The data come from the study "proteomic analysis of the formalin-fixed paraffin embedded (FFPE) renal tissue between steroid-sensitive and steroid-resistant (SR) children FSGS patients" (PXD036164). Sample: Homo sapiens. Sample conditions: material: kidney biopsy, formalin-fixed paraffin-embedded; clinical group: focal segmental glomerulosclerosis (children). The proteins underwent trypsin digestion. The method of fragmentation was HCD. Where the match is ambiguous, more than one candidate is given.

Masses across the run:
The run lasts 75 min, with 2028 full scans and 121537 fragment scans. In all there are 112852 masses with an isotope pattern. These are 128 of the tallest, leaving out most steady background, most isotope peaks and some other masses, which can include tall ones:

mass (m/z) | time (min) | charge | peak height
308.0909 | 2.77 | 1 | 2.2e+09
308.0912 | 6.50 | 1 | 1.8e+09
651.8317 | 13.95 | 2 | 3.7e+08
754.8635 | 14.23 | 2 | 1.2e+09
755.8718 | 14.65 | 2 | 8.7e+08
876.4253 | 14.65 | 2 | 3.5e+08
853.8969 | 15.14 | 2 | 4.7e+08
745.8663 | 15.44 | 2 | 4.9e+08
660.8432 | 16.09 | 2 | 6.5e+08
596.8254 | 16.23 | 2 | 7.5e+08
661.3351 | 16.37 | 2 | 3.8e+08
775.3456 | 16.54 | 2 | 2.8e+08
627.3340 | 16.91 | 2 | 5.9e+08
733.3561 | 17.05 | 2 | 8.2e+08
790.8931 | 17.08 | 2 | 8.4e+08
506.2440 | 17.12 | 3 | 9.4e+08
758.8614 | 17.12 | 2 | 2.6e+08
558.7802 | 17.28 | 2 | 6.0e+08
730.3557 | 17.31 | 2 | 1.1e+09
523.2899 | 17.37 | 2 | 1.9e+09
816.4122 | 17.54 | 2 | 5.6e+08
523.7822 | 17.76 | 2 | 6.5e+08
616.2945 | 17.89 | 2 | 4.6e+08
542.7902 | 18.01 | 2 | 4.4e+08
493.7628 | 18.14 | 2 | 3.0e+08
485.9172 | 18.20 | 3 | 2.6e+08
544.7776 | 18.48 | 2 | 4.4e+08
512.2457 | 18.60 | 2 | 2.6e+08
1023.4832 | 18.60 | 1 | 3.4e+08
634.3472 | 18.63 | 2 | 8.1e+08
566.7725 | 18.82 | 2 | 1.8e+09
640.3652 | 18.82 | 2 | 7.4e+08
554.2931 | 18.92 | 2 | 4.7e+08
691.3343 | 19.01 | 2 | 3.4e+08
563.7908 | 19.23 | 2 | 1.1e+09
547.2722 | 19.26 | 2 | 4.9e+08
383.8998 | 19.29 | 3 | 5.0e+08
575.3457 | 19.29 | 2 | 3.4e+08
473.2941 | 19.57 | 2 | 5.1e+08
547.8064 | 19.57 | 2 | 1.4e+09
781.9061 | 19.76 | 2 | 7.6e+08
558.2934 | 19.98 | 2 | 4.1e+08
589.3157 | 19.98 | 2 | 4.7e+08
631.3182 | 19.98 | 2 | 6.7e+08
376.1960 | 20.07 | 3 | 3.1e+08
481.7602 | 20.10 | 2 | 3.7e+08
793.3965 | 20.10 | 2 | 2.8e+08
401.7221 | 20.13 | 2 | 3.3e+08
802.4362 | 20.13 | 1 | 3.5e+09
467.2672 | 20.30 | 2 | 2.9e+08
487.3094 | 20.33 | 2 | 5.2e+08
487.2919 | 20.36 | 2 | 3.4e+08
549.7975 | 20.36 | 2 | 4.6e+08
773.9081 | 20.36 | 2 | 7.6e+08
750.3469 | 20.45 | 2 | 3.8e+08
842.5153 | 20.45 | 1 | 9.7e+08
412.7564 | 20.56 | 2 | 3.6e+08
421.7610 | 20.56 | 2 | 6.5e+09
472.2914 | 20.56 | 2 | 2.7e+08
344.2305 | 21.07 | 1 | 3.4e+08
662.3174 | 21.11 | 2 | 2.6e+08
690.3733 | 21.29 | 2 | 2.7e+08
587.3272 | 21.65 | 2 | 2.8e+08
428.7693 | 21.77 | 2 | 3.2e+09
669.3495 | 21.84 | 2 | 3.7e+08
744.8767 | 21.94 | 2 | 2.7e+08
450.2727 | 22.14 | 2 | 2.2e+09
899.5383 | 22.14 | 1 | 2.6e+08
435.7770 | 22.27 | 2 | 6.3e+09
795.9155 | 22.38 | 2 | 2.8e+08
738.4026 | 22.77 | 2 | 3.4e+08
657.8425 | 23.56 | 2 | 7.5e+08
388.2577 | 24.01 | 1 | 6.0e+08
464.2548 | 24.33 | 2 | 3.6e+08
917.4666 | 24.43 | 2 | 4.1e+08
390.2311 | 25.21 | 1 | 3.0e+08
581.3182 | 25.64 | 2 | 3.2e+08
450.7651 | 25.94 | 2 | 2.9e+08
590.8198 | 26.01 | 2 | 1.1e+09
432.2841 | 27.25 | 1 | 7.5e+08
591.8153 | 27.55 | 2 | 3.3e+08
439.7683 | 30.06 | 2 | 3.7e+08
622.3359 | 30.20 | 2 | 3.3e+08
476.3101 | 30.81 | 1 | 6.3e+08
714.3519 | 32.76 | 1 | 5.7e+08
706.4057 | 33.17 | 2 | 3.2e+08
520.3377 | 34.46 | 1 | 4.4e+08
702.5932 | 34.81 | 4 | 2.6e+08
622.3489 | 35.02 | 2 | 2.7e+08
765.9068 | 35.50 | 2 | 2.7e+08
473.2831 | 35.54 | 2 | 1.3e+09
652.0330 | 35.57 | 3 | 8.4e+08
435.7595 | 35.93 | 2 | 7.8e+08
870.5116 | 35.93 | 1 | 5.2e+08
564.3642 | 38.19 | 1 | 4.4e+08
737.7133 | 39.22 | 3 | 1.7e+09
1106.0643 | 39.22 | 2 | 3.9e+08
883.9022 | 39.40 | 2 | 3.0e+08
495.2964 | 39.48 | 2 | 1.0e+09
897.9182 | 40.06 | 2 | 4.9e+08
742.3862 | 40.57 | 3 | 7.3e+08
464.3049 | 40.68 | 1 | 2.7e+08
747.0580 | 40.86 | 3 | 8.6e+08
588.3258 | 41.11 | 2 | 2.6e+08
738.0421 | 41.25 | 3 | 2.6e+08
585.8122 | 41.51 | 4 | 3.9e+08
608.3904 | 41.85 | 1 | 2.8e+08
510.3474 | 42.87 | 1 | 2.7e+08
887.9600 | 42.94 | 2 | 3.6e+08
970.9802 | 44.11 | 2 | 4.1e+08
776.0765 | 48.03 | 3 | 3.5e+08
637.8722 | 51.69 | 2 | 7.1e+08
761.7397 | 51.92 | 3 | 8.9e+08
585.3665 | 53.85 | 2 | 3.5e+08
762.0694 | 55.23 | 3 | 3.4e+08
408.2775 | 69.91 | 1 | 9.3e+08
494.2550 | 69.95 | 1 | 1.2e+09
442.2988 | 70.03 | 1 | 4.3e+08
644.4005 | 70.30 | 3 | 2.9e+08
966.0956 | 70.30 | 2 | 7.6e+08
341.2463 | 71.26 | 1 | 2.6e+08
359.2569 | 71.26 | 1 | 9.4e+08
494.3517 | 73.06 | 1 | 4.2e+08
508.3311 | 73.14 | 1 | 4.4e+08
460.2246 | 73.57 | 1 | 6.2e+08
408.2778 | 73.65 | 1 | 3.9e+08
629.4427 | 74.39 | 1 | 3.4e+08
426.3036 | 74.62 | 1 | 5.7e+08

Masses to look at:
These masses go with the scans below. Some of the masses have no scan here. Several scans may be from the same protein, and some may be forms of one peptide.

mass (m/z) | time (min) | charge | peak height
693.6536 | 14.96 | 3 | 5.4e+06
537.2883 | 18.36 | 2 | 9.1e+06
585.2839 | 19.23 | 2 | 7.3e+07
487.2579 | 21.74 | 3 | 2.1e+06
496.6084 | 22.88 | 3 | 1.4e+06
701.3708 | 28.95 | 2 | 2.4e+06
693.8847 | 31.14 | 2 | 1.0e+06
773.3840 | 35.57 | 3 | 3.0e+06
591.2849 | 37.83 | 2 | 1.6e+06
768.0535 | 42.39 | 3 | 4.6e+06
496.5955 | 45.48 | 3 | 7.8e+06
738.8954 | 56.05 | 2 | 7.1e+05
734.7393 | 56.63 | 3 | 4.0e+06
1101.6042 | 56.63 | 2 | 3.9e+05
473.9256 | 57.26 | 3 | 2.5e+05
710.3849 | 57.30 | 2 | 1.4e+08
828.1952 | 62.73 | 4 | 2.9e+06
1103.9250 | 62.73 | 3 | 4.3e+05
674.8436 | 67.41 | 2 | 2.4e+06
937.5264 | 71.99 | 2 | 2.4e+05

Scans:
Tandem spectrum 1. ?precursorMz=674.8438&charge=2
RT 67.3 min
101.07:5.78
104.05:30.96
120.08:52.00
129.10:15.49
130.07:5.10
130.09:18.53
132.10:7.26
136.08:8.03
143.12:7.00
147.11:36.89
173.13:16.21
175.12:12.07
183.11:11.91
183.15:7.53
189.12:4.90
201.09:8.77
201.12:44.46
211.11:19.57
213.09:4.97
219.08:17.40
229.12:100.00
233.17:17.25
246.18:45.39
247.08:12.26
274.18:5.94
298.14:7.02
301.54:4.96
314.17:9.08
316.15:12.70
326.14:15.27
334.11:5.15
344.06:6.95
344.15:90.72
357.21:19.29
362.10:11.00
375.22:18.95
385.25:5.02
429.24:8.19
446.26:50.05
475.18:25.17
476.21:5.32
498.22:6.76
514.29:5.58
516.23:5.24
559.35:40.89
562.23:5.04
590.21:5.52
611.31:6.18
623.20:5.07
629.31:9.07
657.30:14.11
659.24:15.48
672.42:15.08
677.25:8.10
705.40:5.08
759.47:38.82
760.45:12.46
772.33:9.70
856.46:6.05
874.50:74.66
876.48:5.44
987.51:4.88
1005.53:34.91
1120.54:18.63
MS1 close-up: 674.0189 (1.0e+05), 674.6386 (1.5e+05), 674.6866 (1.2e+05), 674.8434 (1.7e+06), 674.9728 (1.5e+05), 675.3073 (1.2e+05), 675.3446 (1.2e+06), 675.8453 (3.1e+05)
Putative peptide: (fo)-SLDMDSIIAEVK [good]
Source protein: Keratin, type II cytoskeletal 8 (KRT8, P05787) (or a close relative)
Annotation: immonium M (104.05) | y1-H2O (129.10) | y1-NH3 (130.09) | y1 (147.11) | int AE (201.09) | a2 (201.12) | b2-H2O (211.11) | int DM-CO (219.08) | b2 (229.12) | y2 (246.18) | int DM (247.08) | int IAE (314.17) | a3 (316.15) | b3-H2O (326.14) | int MDS (334.11) | b3 (344.15) | y3-H2O (357.21) | int DMD (362.10) | y3 (375.22) | int SIIA (385.25) | y4 (446.26) | b4 (475.18) | y5 (559.35) | b5 (590.21) | b6-H2O (659.24) | y6 (672.42) | b6 (677.25) | y7 (759.47) | b7-H2O (772.33) | y8 (874.50) | y9-H2O (987.51) | y9 (1005.53) | y10 (1120.54)

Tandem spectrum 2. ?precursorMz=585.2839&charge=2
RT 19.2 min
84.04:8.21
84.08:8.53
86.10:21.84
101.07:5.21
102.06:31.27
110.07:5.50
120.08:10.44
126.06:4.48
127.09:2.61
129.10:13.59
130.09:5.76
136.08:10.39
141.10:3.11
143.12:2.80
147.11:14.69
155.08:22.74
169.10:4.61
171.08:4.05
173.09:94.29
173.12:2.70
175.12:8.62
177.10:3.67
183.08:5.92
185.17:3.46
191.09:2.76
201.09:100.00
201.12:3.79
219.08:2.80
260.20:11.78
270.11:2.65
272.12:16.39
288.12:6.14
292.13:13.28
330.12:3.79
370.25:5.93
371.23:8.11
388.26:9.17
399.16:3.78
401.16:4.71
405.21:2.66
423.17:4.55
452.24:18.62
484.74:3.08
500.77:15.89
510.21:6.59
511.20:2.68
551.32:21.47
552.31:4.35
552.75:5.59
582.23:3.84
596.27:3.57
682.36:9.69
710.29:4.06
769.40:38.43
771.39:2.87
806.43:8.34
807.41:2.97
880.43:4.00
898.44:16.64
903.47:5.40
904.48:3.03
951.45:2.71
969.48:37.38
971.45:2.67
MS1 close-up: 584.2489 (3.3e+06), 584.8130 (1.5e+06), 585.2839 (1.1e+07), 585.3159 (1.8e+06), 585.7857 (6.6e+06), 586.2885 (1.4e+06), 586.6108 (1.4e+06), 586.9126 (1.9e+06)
Putative peptide: AEAESMYQIK [firm]
Source protein: Keratin, type II cytoskeletal 8 (KRT8, P05787) (or a close relative)
Annotation: immonium E-H2O (84.04) | immonium K-NH3 (84.08) | immonium L/I (86.10) | immonium Q (101.07) | immonium E (102.06) | y1-H2O (129.10) | y1-NH3 (130.09) | immonium Y (136.08) | y1 (147.11) | a2 (173.09) | b2-H2O (183.08) | b2 (201.09) | y2 (260.20) | int AES-H2O (270.11) | b3 (272.12) | int AES (288.12) | int YQ (292.13) | y3-H2O (370.25) | y3-NH3 (371.23) | y3 (388.26) | int YQI (405.21) | int MYQ (423.17) | y4 (551.32) | y5 (682.36) | y6 (769.40) | y7-H2O (880.43) | y7 (898.44) | y8 (969.48)

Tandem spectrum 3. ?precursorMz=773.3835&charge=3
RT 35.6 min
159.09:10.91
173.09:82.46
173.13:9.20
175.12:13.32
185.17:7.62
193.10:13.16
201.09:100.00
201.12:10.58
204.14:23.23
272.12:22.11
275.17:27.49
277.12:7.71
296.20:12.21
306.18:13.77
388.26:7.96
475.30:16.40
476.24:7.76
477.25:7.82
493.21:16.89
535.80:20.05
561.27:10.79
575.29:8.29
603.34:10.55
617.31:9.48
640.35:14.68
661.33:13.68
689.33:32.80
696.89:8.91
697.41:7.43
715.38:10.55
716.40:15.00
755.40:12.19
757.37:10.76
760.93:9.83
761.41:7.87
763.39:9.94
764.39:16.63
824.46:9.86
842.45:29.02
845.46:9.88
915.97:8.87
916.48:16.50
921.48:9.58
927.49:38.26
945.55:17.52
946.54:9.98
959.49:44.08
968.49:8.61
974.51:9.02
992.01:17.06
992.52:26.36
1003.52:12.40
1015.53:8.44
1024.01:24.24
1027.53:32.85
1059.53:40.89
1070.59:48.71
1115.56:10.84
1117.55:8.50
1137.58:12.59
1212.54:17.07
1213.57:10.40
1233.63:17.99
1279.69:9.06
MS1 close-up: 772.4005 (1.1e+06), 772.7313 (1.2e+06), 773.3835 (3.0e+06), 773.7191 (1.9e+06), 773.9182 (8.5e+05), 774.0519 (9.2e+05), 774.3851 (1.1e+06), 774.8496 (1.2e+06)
Putative peptide: AEAESM(ox)YQIK(me)YEELQSLAGK [good]
Source protein: Keratin, type II cytoskeletal 8 (KRT8, P05787) (or a close relative)
Annotation: a2 (173.09) | int SL-CO (173.13) | b2 (201.09) | int SL (201.12) | y2 (204.14) | b3 (272.12) | y3 (275.17) | int K(me)Y (306.18) | y4 (388.26) | y5 (475.30) | y6 (603.34) | y11 2+ (640.35) | y12 2+ (696.89) | y13 2+ (760.93) | y14 2+ (842.45) | y8 (845.46) | y15 2+ (915.97) | y16-CH4SO 2+ (927.49) | y16 2+ (959.49) | y9 (974.51) | y17-CH4SO 2+ (992.01) | y17-CH4SO 2+ M+1 (992.52) | y17 2+ (1024.01) | y18-CH4SO 2+ (1027.53) | y18 2+ (1059.53) | b10-CH4SO (1117.55) | y10 (1137.58) | y11 (1279.69)

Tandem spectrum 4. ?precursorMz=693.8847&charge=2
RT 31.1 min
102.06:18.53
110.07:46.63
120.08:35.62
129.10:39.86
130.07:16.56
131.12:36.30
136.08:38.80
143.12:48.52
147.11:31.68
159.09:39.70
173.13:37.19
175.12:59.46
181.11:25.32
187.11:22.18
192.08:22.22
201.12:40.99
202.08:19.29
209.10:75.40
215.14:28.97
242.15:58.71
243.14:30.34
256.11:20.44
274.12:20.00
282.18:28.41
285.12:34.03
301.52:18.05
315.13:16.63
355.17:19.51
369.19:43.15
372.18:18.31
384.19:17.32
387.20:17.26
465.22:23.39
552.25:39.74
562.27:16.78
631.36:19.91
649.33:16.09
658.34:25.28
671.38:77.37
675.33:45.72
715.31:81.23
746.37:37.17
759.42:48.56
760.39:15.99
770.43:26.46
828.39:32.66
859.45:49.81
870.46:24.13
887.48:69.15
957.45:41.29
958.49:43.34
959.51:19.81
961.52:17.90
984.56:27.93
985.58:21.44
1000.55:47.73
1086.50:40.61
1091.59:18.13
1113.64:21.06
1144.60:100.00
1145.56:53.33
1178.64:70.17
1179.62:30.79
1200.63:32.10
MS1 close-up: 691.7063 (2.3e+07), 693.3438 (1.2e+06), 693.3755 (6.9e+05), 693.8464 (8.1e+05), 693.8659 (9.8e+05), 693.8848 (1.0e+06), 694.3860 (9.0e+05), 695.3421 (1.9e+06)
Putative peptide: WSLLQQQK(fo)TAR [good]
Source protein: Keratin, type II cytoskeletal 8 (KRT8, P05787) (or a close relative)
Annotation: immonium W (159.09) | y1 (175.12) | b2-H2O (256.11) | b2 (274.12) | b3-H2O (369.19) | b3 (387.20) | y5 (631.36) | y6 (759.42) | y7-NH3 (870.46) | y7 (887.48) | y8 (1000.55) | y9 (1113.64)

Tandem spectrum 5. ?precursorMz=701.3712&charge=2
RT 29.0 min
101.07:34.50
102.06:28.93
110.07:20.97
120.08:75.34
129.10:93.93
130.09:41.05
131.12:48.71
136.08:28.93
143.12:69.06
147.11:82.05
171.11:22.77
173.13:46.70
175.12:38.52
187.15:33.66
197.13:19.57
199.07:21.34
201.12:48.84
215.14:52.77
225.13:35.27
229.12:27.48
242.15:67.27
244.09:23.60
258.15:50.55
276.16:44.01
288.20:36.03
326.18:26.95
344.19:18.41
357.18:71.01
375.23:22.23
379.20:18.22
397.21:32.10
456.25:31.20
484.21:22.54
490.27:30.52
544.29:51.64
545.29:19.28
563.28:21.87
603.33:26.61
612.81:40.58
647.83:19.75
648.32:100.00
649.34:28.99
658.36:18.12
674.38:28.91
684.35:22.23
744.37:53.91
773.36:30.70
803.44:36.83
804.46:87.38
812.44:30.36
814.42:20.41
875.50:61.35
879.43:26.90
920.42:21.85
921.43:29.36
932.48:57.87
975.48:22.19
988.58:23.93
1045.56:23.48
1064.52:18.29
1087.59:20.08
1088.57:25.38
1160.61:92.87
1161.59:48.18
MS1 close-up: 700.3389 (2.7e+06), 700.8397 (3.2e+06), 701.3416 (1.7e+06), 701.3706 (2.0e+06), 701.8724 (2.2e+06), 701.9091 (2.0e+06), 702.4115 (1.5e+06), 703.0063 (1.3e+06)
Putative peptide: LQDLEEALQQSK [firm]
Source protein: Keratin, type II cytoskeletal 1b (KRT77, Q7Z794) (or a close relative), a common contaminant
Annotation: immonium Q (101.07) | immonium E (102.06) | y1-H2O (129.10) | y1-NH3 (130.09) | y1 (147.11) | b2-NH3 (225.13) | b2 (242.15) | y3-H2O (344.19) | b3 (357.18) | y4 (490.27) | y5 (603.33) | y6 (674.38) | y7 (803.44) | y8 (932.48) | y9 (1045.56)

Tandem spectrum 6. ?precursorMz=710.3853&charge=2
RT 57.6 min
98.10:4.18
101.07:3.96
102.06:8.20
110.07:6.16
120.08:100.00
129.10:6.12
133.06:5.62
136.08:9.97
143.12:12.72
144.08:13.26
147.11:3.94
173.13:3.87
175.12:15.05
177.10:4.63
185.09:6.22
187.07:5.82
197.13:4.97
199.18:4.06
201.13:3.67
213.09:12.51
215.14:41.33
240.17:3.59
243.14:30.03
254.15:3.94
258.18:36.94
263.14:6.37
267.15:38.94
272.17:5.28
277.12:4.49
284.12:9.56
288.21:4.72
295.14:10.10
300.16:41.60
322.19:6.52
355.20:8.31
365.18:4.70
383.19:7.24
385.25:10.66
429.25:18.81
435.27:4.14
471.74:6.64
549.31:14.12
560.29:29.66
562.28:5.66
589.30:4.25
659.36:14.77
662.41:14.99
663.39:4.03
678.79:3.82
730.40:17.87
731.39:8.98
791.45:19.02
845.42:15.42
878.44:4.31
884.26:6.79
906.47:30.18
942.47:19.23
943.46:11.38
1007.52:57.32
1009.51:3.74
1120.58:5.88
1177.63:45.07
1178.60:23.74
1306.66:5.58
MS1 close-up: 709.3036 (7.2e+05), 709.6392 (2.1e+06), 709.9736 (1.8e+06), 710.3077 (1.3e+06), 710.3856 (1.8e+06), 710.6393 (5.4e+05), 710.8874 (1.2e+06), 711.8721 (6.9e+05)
Putative peptide: LEGLTDEINFLR [firm]
Source protein: Keratin, type II cytoskeletal 8 (KRT8, P05787) (or a close relative)
Annotation: immonium E (102.06) | immonium F (120.08) | y1 (175.12) | int EG (187.07) | a2 (215.14) | b2 (243.14) | a3 (272.17) | y2 (288.21) | b3 (300.16) | y3 (435.27) | y4 (549.31) | y5 (662.41) | y6 (791.45) | y7 (906.47) | y8 (1007.52) | y10 (1177.63) | y11 (1306.66)

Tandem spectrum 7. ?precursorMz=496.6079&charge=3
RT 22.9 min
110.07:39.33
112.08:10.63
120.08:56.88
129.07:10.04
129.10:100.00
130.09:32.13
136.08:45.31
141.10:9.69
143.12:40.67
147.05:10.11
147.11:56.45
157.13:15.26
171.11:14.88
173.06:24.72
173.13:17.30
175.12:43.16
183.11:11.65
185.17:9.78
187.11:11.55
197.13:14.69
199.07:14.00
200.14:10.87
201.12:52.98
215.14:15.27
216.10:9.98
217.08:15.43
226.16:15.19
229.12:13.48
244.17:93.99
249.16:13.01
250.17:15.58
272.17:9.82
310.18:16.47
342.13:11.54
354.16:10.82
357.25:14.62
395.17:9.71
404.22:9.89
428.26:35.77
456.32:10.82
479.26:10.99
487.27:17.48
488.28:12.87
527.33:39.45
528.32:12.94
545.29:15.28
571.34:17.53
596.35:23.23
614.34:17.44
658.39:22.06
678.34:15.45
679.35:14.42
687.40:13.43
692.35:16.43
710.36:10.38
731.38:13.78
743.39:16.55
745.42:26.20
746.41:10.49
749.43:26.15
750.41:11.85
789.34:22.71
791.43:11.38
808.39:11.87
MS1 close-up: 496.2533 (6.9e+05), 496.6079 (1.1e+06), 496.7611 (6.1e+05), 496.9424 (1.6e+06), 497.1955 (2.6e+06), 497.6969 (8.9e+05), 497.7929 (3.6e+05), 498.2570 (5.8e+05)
Putative peptide: DGK(me)LVSESSDVLPK [fair]
Source protein: Keratin, type II cytoskeletal 8 (KRT8, P05787) (or a close relative), if the peptide is right
Annotation: y1-H2O (129.10) | y1-NH3 (130.09) | y1 (147.11) | b2 (173.06) | y2-H2O (226.16) | y2 (244.17) | y3 (357.25) | b4 (428.26) | y4 (456.32) | b5 (527.33) | y5 (571.34) | b6-H2O (596.35) | b6 (614.34) | y6 (658.39) | b7 (743.39) | y7 (745.42)

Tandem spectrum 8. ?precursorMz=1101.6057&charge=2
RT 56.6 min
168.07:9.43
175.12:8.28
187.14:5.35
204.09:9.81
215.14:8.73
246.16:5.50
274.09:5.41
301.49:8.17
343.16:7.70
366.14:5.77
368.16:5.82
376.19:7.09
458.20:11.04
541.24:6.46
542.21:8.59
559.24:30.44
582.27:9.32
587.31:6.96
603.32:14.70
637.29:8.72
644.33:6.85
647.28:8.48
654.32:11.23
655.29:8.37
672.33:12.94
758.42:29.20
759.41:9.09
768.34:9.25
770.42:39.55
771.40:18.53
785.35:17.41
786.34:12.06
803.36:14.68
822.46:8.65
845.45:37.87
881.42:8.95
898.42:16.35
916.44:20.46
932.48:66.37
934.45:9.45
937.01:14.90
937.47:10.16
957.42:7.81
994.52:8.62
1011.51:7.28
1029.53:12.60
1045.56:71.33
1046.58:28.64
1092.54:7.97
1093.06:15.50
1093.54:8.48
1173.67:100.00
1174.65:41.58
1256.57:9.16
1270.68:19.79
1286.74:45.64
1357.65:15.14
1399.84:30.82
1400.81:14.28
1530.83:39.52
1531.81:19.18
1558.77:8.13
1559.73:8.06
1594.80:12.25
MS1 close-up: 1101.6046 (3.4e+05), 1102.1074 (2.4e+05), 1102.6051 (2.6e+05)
Putative peptide: TLDNDIMLIKLSSPATLNSR [firm]
Source protein: Trypsin (P00761, Sus scrofa), a common contaminant
Annotation: y1 (175.12) | a2 (187.14) | b2 (215.14) | int LDN (343.16) | y3 (376.19) | b5-NH3 (542.21) | b5 (559.24) | y6-NH3 (644.33) | b6-H2O (654.32) | b6-NH3 (655.29) | b6 (672.33) | y7 (758.42) | b7-H2O (785.35) | b7-NH3 (786.34) | b7 (803.36) | y8 (845.45) | b8-H2O (898.42) | b8 (916.44) | y9 (932.48) | y17 2+ (937.01) | y18 2+ (994.52) | b9-H2O (1011.51) | b9 (1029.53) | y10 (1045.56) | parent-NH3 2+ (1093.06) | y11 (1173.67) | y12 (1286.74) | y13 (1399.84)

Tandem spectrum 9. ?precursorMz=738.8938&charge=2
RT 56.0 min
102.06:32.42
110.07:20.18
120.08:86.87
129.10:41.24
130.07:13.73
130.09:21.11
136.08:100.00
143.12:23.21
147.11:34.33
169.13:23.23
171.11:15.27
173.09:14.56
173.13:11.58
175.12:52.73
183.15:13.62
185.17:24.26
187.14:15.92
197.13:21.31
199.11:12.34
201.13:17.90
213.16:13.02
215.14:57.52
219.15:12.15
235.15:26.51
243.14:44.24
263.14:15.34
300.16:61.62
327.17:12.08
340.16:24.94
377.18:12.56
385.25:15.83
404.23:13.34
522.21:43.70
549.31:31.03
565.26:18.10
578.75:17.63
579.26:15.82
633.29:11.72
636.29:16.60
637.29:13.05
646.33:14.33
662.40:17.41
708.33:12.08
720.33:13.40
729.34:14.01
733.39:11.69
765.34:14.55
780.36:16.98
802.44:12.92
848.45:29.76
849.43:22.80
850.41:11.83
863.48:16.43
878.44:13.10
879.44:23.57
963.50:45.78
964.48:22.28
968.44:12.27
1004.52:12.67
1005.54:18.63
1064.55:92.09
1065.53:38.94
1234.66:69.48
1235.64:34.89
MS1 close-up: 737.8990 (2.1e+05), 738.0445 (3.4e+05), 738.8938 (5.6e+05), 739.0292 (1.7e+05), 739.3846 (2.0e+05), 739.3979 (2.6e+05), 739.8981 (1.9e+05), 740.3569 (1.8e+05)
Putative peptide: LEGLTDE(cam)INFLR [tentative]; alternatively LEGLTD(cam)EINFLR [speculative]
Source protein: Keratin, type II cytoskeletal 8 (KRT8, P05787) (or a close relative), if the peptide is right
Annotation, taking the likeliest candidate: immonium E (102.06) | immonium F (120.08) | y1 (175.12) | a2 (215.14) | b2 (243.14) | b3 (300.16) | y4 (549.31) | y5 (662.40) | y6 (848.45) | y7 (963.50) | y8 (1064.55) | y10 (1234.66)

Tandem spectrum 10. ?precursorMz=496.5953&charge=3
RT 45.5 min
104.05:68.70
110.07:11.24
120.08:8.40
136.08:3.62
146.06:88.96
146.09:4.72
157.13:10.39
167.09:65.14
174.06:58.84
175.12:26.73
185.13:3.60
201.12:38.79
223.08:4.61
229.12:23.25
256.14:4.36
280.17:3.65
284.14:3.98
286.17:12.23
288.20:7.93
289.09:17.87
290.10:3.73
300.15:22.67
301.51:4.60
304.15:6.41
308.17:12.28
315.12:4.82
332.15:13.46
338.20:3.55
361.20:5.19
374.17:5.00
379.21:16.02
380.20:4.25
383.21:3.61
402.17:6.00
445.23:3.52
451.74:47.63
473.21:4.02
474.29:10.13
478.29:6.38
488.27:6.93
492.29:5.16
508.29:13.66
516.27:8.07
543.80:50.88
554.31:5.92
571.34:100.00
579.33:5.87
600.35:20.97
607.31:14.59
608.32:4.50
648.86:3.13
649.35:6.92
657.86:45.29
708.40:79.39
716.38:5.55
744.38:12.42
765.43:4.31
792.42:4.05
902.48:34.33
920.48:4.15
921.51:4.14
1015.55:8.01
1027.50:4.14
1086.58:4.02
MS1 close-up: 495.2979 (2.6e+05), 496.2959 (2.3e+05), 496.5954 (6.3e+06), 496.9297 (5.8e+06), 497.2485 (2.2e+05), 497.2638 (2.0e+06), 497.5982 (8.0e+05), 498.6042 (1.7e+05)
Putative peptide: not identified

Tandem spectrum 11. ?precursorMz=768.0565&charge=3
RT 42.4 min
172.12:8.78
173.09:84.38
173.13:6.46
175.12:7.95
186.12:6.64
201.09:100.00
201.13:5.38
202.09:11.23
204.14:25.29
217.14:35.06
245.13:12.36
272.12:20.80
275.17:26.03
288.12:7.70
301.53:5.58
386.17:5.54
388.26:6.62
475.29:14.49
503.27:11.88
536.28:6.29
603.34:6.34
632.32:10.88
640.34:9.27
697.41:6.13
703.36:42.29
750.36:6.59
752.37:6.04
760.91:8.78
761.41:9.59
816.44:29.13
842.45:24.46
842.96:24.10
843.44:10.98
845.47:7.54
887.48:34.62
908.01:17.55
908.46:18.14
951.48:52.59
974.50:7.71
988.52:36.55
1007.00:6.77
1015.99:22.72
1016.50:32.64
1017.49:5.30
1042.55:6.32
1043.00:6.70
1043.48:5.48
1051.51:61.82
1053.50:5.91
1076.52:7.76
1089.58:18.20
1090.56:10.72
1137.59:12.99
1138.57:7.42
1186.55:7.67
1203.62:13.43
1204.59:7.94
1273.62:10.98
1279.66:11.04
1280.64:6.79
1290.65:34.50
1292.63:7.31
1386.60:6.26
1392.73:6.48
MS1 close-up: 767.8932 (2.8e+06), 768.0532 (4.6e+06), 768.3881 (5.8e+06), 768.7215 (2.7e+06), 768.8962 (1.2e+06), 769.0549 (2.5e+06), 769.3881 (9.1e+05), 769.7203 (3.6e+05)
Against scan 3, the neutral mass is about 15.98 Da lighter. The peaks in common include scan 3's y2, y3, y4, y5, y6, y8, y11 2+ and y14 2+.
Putative peptide: AEAESMYQIKYE(me)ELQSLAGK [tentative]; alternatively AEAESMYQIK(me)YEELQSLAGK [speculative]
Source protein: Keratin, type II cytoskeletal 8 (KRT8, P05787) (or a close relative)
Annotation, taking the likeliest candidate: a2 (173.09) | y2-H2O (186.12) | b2 (201.09) | y2 (204.14) | b3 (272.12) | y3 (275.17) | int AES (288.12) | y4 (388.26) | y5 (475.29) | y6 (603.34) | y11 2+ (640.34) | y13 2+ (760.91) | y13 2+ M+1 (761.41) | y14 2+ (842.45) | y8 (845.47) | y16 2+ (951.48) | y9 (988.52) | y17-H2O 2+ (1007.00) | y17 2+ (1015.99) | y17 2+ M+1 (1016.50) | y18-NH3 2+ (1043.00) | y18 2+ (1051.51)

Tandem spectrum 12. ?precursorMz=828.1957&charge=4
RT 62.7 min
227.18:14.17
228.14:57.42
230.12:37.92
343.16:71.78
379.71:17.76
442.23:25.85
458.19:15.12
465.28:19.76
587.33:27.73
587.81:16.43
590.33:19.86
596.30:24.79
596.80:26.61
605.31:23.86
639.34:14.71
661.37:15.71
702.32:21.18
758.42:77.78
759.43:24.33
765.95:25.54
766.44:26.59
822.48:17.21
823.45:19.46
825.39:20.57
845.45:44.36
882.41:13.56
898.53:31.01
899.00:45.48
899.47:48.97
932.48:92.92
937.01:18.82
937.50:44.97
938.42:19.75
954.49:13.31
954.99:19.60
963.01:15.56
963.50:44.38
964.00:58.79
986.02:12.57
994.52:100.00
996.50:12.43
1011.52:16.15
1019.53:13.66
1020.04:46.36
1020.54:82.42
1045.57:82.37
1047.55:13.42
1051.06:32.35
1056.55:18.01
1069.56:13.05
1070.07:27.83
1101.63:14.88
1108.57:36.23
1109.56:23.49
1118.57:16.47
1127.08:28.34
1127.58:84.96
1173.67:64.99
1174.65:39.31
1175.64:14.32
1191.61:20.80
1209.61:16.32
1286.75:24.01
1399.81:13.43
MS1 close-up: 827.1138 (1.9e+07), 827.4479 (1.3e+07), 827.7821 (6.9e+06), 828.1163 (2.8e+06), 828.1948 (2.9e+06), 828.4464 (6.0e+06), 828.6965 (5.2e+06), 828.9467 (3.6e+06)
Against scan 8, the neutral mass is about 1107.56 Da heavier. Shared peaks include scan 8's y7, y8, y9, y10, y11, y12 and y17 2+.
Putative peptide: IITHPNFNGNTLDNDIMLIKLSSPATLNSR [firm]
Source protein: Trypsin (P00761, Sus scrofa), a common contaminant
Annotation: b2 (227.18) | int LN (228.14) | int LDN (343.16) | y7 2+ (379.71) | int LDND (458.19) | b4 (465.28) | y11 2+ (587.33) | y5 (590.33) | b11-H2O 2+ (596.30) | b11-NH3 2+ (596.80) | b11 2+ (605.31) | y6 (661.37) | y7 (758.42) | y14 2+ (765.95) | y14 2+ M+1 (766.44) | y15 2+ (822.48) | b7 (823.45) | b15-NH3 2+ (825.39) | y8 (845.45) | y9 (932.48) | y17 2+ (937.01) | b8 (937.50) | y18-NH3 2+ (986.02) | b9 (994.52) | y10 (1045.57) | y19 2+ (1051.06) | b10 (1108.57) | y11 (1173.67) | b11-H2O (1191.61) | b11 (1209.61) | y12 (1286.75) | y13 (1399.81)

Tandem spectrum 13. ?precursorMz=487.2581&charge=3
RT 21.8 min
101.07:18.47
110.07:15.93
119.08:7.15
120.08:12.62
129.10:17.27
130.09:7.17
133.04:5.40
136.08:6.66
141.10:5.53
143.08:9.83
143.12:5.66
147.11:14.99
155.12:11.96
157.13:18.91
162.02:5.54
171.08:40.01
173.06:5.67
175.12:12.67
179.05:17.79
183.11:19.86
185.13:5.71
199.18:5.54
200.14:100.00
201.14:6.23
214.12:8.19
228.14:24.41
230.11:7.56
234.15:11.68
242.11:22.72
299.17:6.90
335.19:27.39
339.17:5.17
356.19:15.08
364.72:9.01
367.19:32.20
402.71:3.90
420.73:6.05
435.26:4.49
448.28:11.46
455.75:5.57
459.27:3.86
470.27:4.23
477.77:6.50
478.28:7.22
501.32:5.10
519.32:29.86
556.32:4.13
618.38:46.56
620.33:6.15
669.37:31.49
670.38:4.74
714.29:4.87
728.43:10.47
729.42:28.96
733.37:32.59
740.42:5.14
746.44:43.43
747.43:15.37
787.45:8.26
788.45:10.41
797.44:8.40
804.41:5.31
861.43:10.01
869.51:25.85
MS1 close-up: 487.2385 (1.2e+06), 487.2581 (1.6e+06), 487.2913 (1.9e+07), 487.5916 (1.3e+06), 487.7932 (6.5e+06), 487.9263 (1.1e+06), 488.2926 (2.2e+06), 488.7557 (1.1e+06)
Putative peptide: QQQTLQLQEESK [tentative]
Source protein: Envoplakin (EVPL, Q92817), if the peptide is right
Annotation: a1 (101.07) | y1-H2O (129.10) | y1-NH3 (130.09) | y1 (147.11) | y2 (234.15) | y6 2+ (367.19) | y6 (733.37) | y7 (861.43)
Probably co-isolated: NLQVALTSK, charge 2, m/z 487.29; its peaks: b2 (228.14) | y3 (335.19) | b3 (356.19) | y5 (519.32) | y6 (618.38) | y7 (746.44)

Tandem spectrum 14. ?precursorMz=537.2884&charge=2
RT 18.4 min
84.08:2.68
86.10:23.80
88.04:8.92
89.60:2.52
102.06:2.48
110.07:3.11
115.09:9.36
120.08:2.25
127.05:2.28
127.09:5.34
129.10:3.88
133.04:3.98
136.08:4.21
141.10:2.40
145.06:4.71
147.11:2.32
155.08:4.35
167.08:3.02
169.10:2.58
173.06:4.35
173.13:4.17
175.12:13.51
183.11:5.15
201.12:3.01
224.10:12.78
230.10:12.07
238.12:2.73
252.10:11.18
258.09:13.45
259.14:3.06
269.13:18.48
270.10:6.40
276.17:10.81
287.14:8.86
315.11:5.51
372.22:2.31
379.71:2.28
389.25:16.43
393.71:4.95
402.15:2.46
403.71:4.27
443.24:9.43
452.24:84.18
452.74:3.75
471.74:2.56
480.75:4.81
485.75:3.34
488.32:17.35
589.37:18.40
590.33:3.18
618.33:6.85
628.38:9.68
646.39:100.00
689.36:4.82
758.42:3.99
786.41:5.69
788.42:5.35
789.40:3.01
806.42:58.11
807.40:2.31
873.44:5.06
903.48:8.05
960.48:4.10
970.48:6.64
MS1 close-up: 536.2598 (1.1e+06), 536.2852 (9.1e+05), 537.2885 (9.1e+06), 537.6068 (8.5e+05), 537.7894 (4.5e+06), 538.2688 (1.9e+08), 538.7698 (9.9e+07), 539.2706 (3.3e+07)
Putative peptide: LSSPATLNS(fo)R [speculative]; alternatively LSSPAT(fo)LNSR [speculative]
Source protein: Trypsin (P00761, Sus scrofa), a common contaminant, if the peptide is right
Annotation, taking the likeliest candidate: immonium L/I (86.10) | a2 (173.13) | y1 (175.12) | b2-H2O (183.11) | b2 (201.12) | y7 2+ (393.71) | y9-H2O 2+ (471.74) | y5 (618.33) | y6 (689.36) | y7 (786.41) | y8 (873.44) | y9 (960.48)

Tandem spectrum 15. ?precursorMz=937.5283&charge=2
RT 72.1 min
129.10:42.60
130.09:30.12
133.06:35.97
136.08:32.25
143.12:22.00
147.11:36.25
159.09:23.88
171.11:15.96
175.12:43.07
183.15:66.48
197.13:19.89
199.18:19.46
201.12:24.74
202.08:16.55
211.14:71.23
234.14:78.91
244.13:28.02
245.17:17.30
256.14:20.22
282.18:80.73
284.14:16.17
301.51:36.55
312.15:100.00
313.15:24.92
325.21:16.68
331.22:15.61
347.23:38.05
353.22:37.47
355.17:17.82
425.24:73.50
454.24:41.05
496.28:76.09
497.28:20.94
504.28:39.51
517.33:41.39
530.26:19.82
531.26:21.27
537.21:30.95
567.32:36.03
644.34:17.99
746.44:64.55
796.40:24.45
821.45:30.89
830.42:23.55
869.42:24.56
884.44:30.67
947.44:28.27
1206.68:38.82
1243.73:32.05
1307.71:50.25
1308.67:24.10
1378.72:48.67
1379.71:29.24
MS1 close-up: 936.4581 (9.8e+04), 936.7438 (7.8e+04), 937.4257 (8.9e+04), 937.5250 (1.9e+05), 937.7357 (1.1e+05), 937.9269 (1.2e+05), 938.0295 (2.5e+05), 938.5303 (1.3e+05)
Putative peptide: (fo)-SVPLAATSM(ox)LITQGLISK [good]
Source protein: OCIA domain-containing protein 1 (OCIAD1, Q9NX40)
Annotation: y1-H2O (129.10) | y1-NH3 (130.09) | y1 (147.11) | y2 (234.14) | int PLA (282.18) | b3 (312.15) | y3 (347.23) | int PLAA (353.22) | b4 (425.24) | b5 (496.28) | y5 (517.33) | b6 (567.32) | y7 (746.44) | y11 (1206.68) | y12-CH4SO (1243.73) | y12 (1307.71)

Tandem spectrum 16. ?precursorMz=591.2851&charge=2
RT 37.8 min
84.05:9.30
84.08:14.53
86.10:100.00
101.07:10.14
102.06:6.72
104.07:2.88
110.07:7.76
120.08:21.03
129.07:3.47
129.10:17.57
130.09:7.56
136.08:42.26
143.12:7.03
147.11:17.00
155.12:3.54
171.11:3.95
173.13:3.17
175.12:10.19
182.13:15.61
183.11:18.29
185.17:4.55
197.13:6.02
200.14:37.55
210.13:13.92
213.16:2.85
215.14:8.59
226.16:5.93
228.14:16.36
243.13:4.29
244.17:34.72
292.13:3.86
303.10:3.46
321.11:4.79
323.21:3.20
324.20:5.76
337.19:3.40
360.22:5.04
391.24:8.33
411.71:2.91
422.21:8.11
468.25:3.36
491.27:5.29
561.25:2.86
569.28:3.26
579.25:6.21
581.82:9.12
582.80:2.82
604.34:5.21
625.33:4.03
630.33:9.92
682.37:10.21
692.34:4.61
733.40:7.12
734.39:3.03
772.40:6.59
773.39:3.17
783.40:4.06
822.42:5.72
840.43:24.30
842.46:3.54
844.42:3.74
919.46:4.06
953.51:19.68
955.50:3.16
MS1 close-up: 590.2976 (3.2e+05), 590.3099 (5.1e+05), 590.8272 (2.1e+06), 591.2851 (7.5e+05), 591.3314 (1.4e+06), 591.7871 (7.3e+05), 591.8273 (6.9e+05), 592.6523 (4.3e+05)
Putative peptide: (fo)-EYQELMNVK [fair]
Source protein: Keratin, type II cytoskeletal 8 (KRT8, P05787) (or a close relative), if the peptide is right
Annotation: immonium E-H2O (84.05) | immonium K-NH3 (84.08) | immonium L/I (86.10) | immonium Q (101.07) | immonium E (102.06) | y1-H2O (129.10) | y1-NH3 (130.09) | immonium Y (136.08) | y1 (147.11) | b2-H2O (303.10) | b2 (321.11) | y3 (360.22) | y4 (491.27) | y5 (604.34) | y6 (733.40) | y7-NH3 (844.42)

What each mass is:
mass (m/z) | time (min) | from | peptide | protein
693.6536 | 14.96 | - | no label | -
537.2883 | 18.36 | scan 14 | LSSPATLNS(fo)R (only a guess) | Trypsin (P00761) of Sus scrofa, a contaminant, if the peptide is right
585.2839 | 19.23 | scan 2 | AEAESMYQIK | KRT8 (or a close relative)
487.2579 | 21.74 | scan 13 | QQQTLQLQEESK (only a guess) | EVPL, if the peptide is right
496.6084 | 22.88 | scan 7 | DGK(me)LVSESSDVLPK (uncertain) | KRT8 (or a close relative), if the peptide is right
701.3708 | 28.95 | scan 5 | LQDLEEALQQSK | KRT77 (or a close relative), a contaminant
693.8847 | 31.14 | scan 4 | WSLLQQQK(fo)TAR | KRT8 (or a close relative)
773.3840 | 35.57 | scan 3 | AEAESM(ox)YQIK(me)YEELQSLAGK | KRT8 (or a close relative)
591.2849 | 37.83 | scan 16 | (fo)-EYQELMNVK (uncertain) | KRT8 (or a close relative), if the peptide is right
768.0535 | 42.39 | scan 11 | AEAESMYQIKYE(me)ELQSLAGK (site uncertain) | KRT8 (or a close relative)
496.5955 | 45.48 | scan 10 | no label | -
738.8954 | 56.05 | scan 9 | LEGLTDE(cam)INFLR (only a guess) | KRT8 (or a close relative), if the peptide is right
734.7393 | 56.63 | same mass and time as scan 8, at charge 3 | TLDNDIMLIKLSSPATLNSR | Trypsin (P00761) of Sus scrofa, a contaminant
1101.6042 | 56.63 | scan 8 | TLDNDIMLIKLSSPATLNSR | Trypsin (P00761) of Sus scrofa, a contaminant
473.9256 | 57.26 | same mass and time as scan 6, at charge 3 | LEGLTDEINFLR | KRT8 (or a close relative)
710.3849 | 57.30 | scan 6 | LEGLTDEINFLR | KRT8 (or a close relative)
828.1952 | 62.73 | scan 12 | IITHPNFNGNTLDNDIMLIKLSSPATLNSR | Trypsin (P00761) of Sus scrofa, a contaminant
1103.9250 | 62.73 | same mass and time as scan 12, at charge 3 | IITHPNFNGNTLDNDIMLIKLSSPATLNSR | Trypsin (P00761) of Sus scrofa, a contaminant
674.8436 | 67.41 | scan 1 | (fo)-SLDMDSIIAEVK | KRT8 (or a close relative)
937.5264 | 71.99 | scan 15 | (fo)-SVPLAATSM(ox)LITQGLISK | OCIAD1

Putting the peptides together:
- Scans 1, 2, 3, 4, 6 and 11: 5 peptides of Keratin, type II cytoskeletal 8 (KRT8, P05787). These scans cover residues 123-133, 214-225, 253-264 and 276-295 of its 483 residues. Scans 7, 9 and 16 may belong here too.
- Scans 8 and 12: 2 peptides of Trypsin (P00761, Sus scrofa), a common contaminant. These scans cover residues 78-107 of its 231 residues. Scan 14 may belong here too.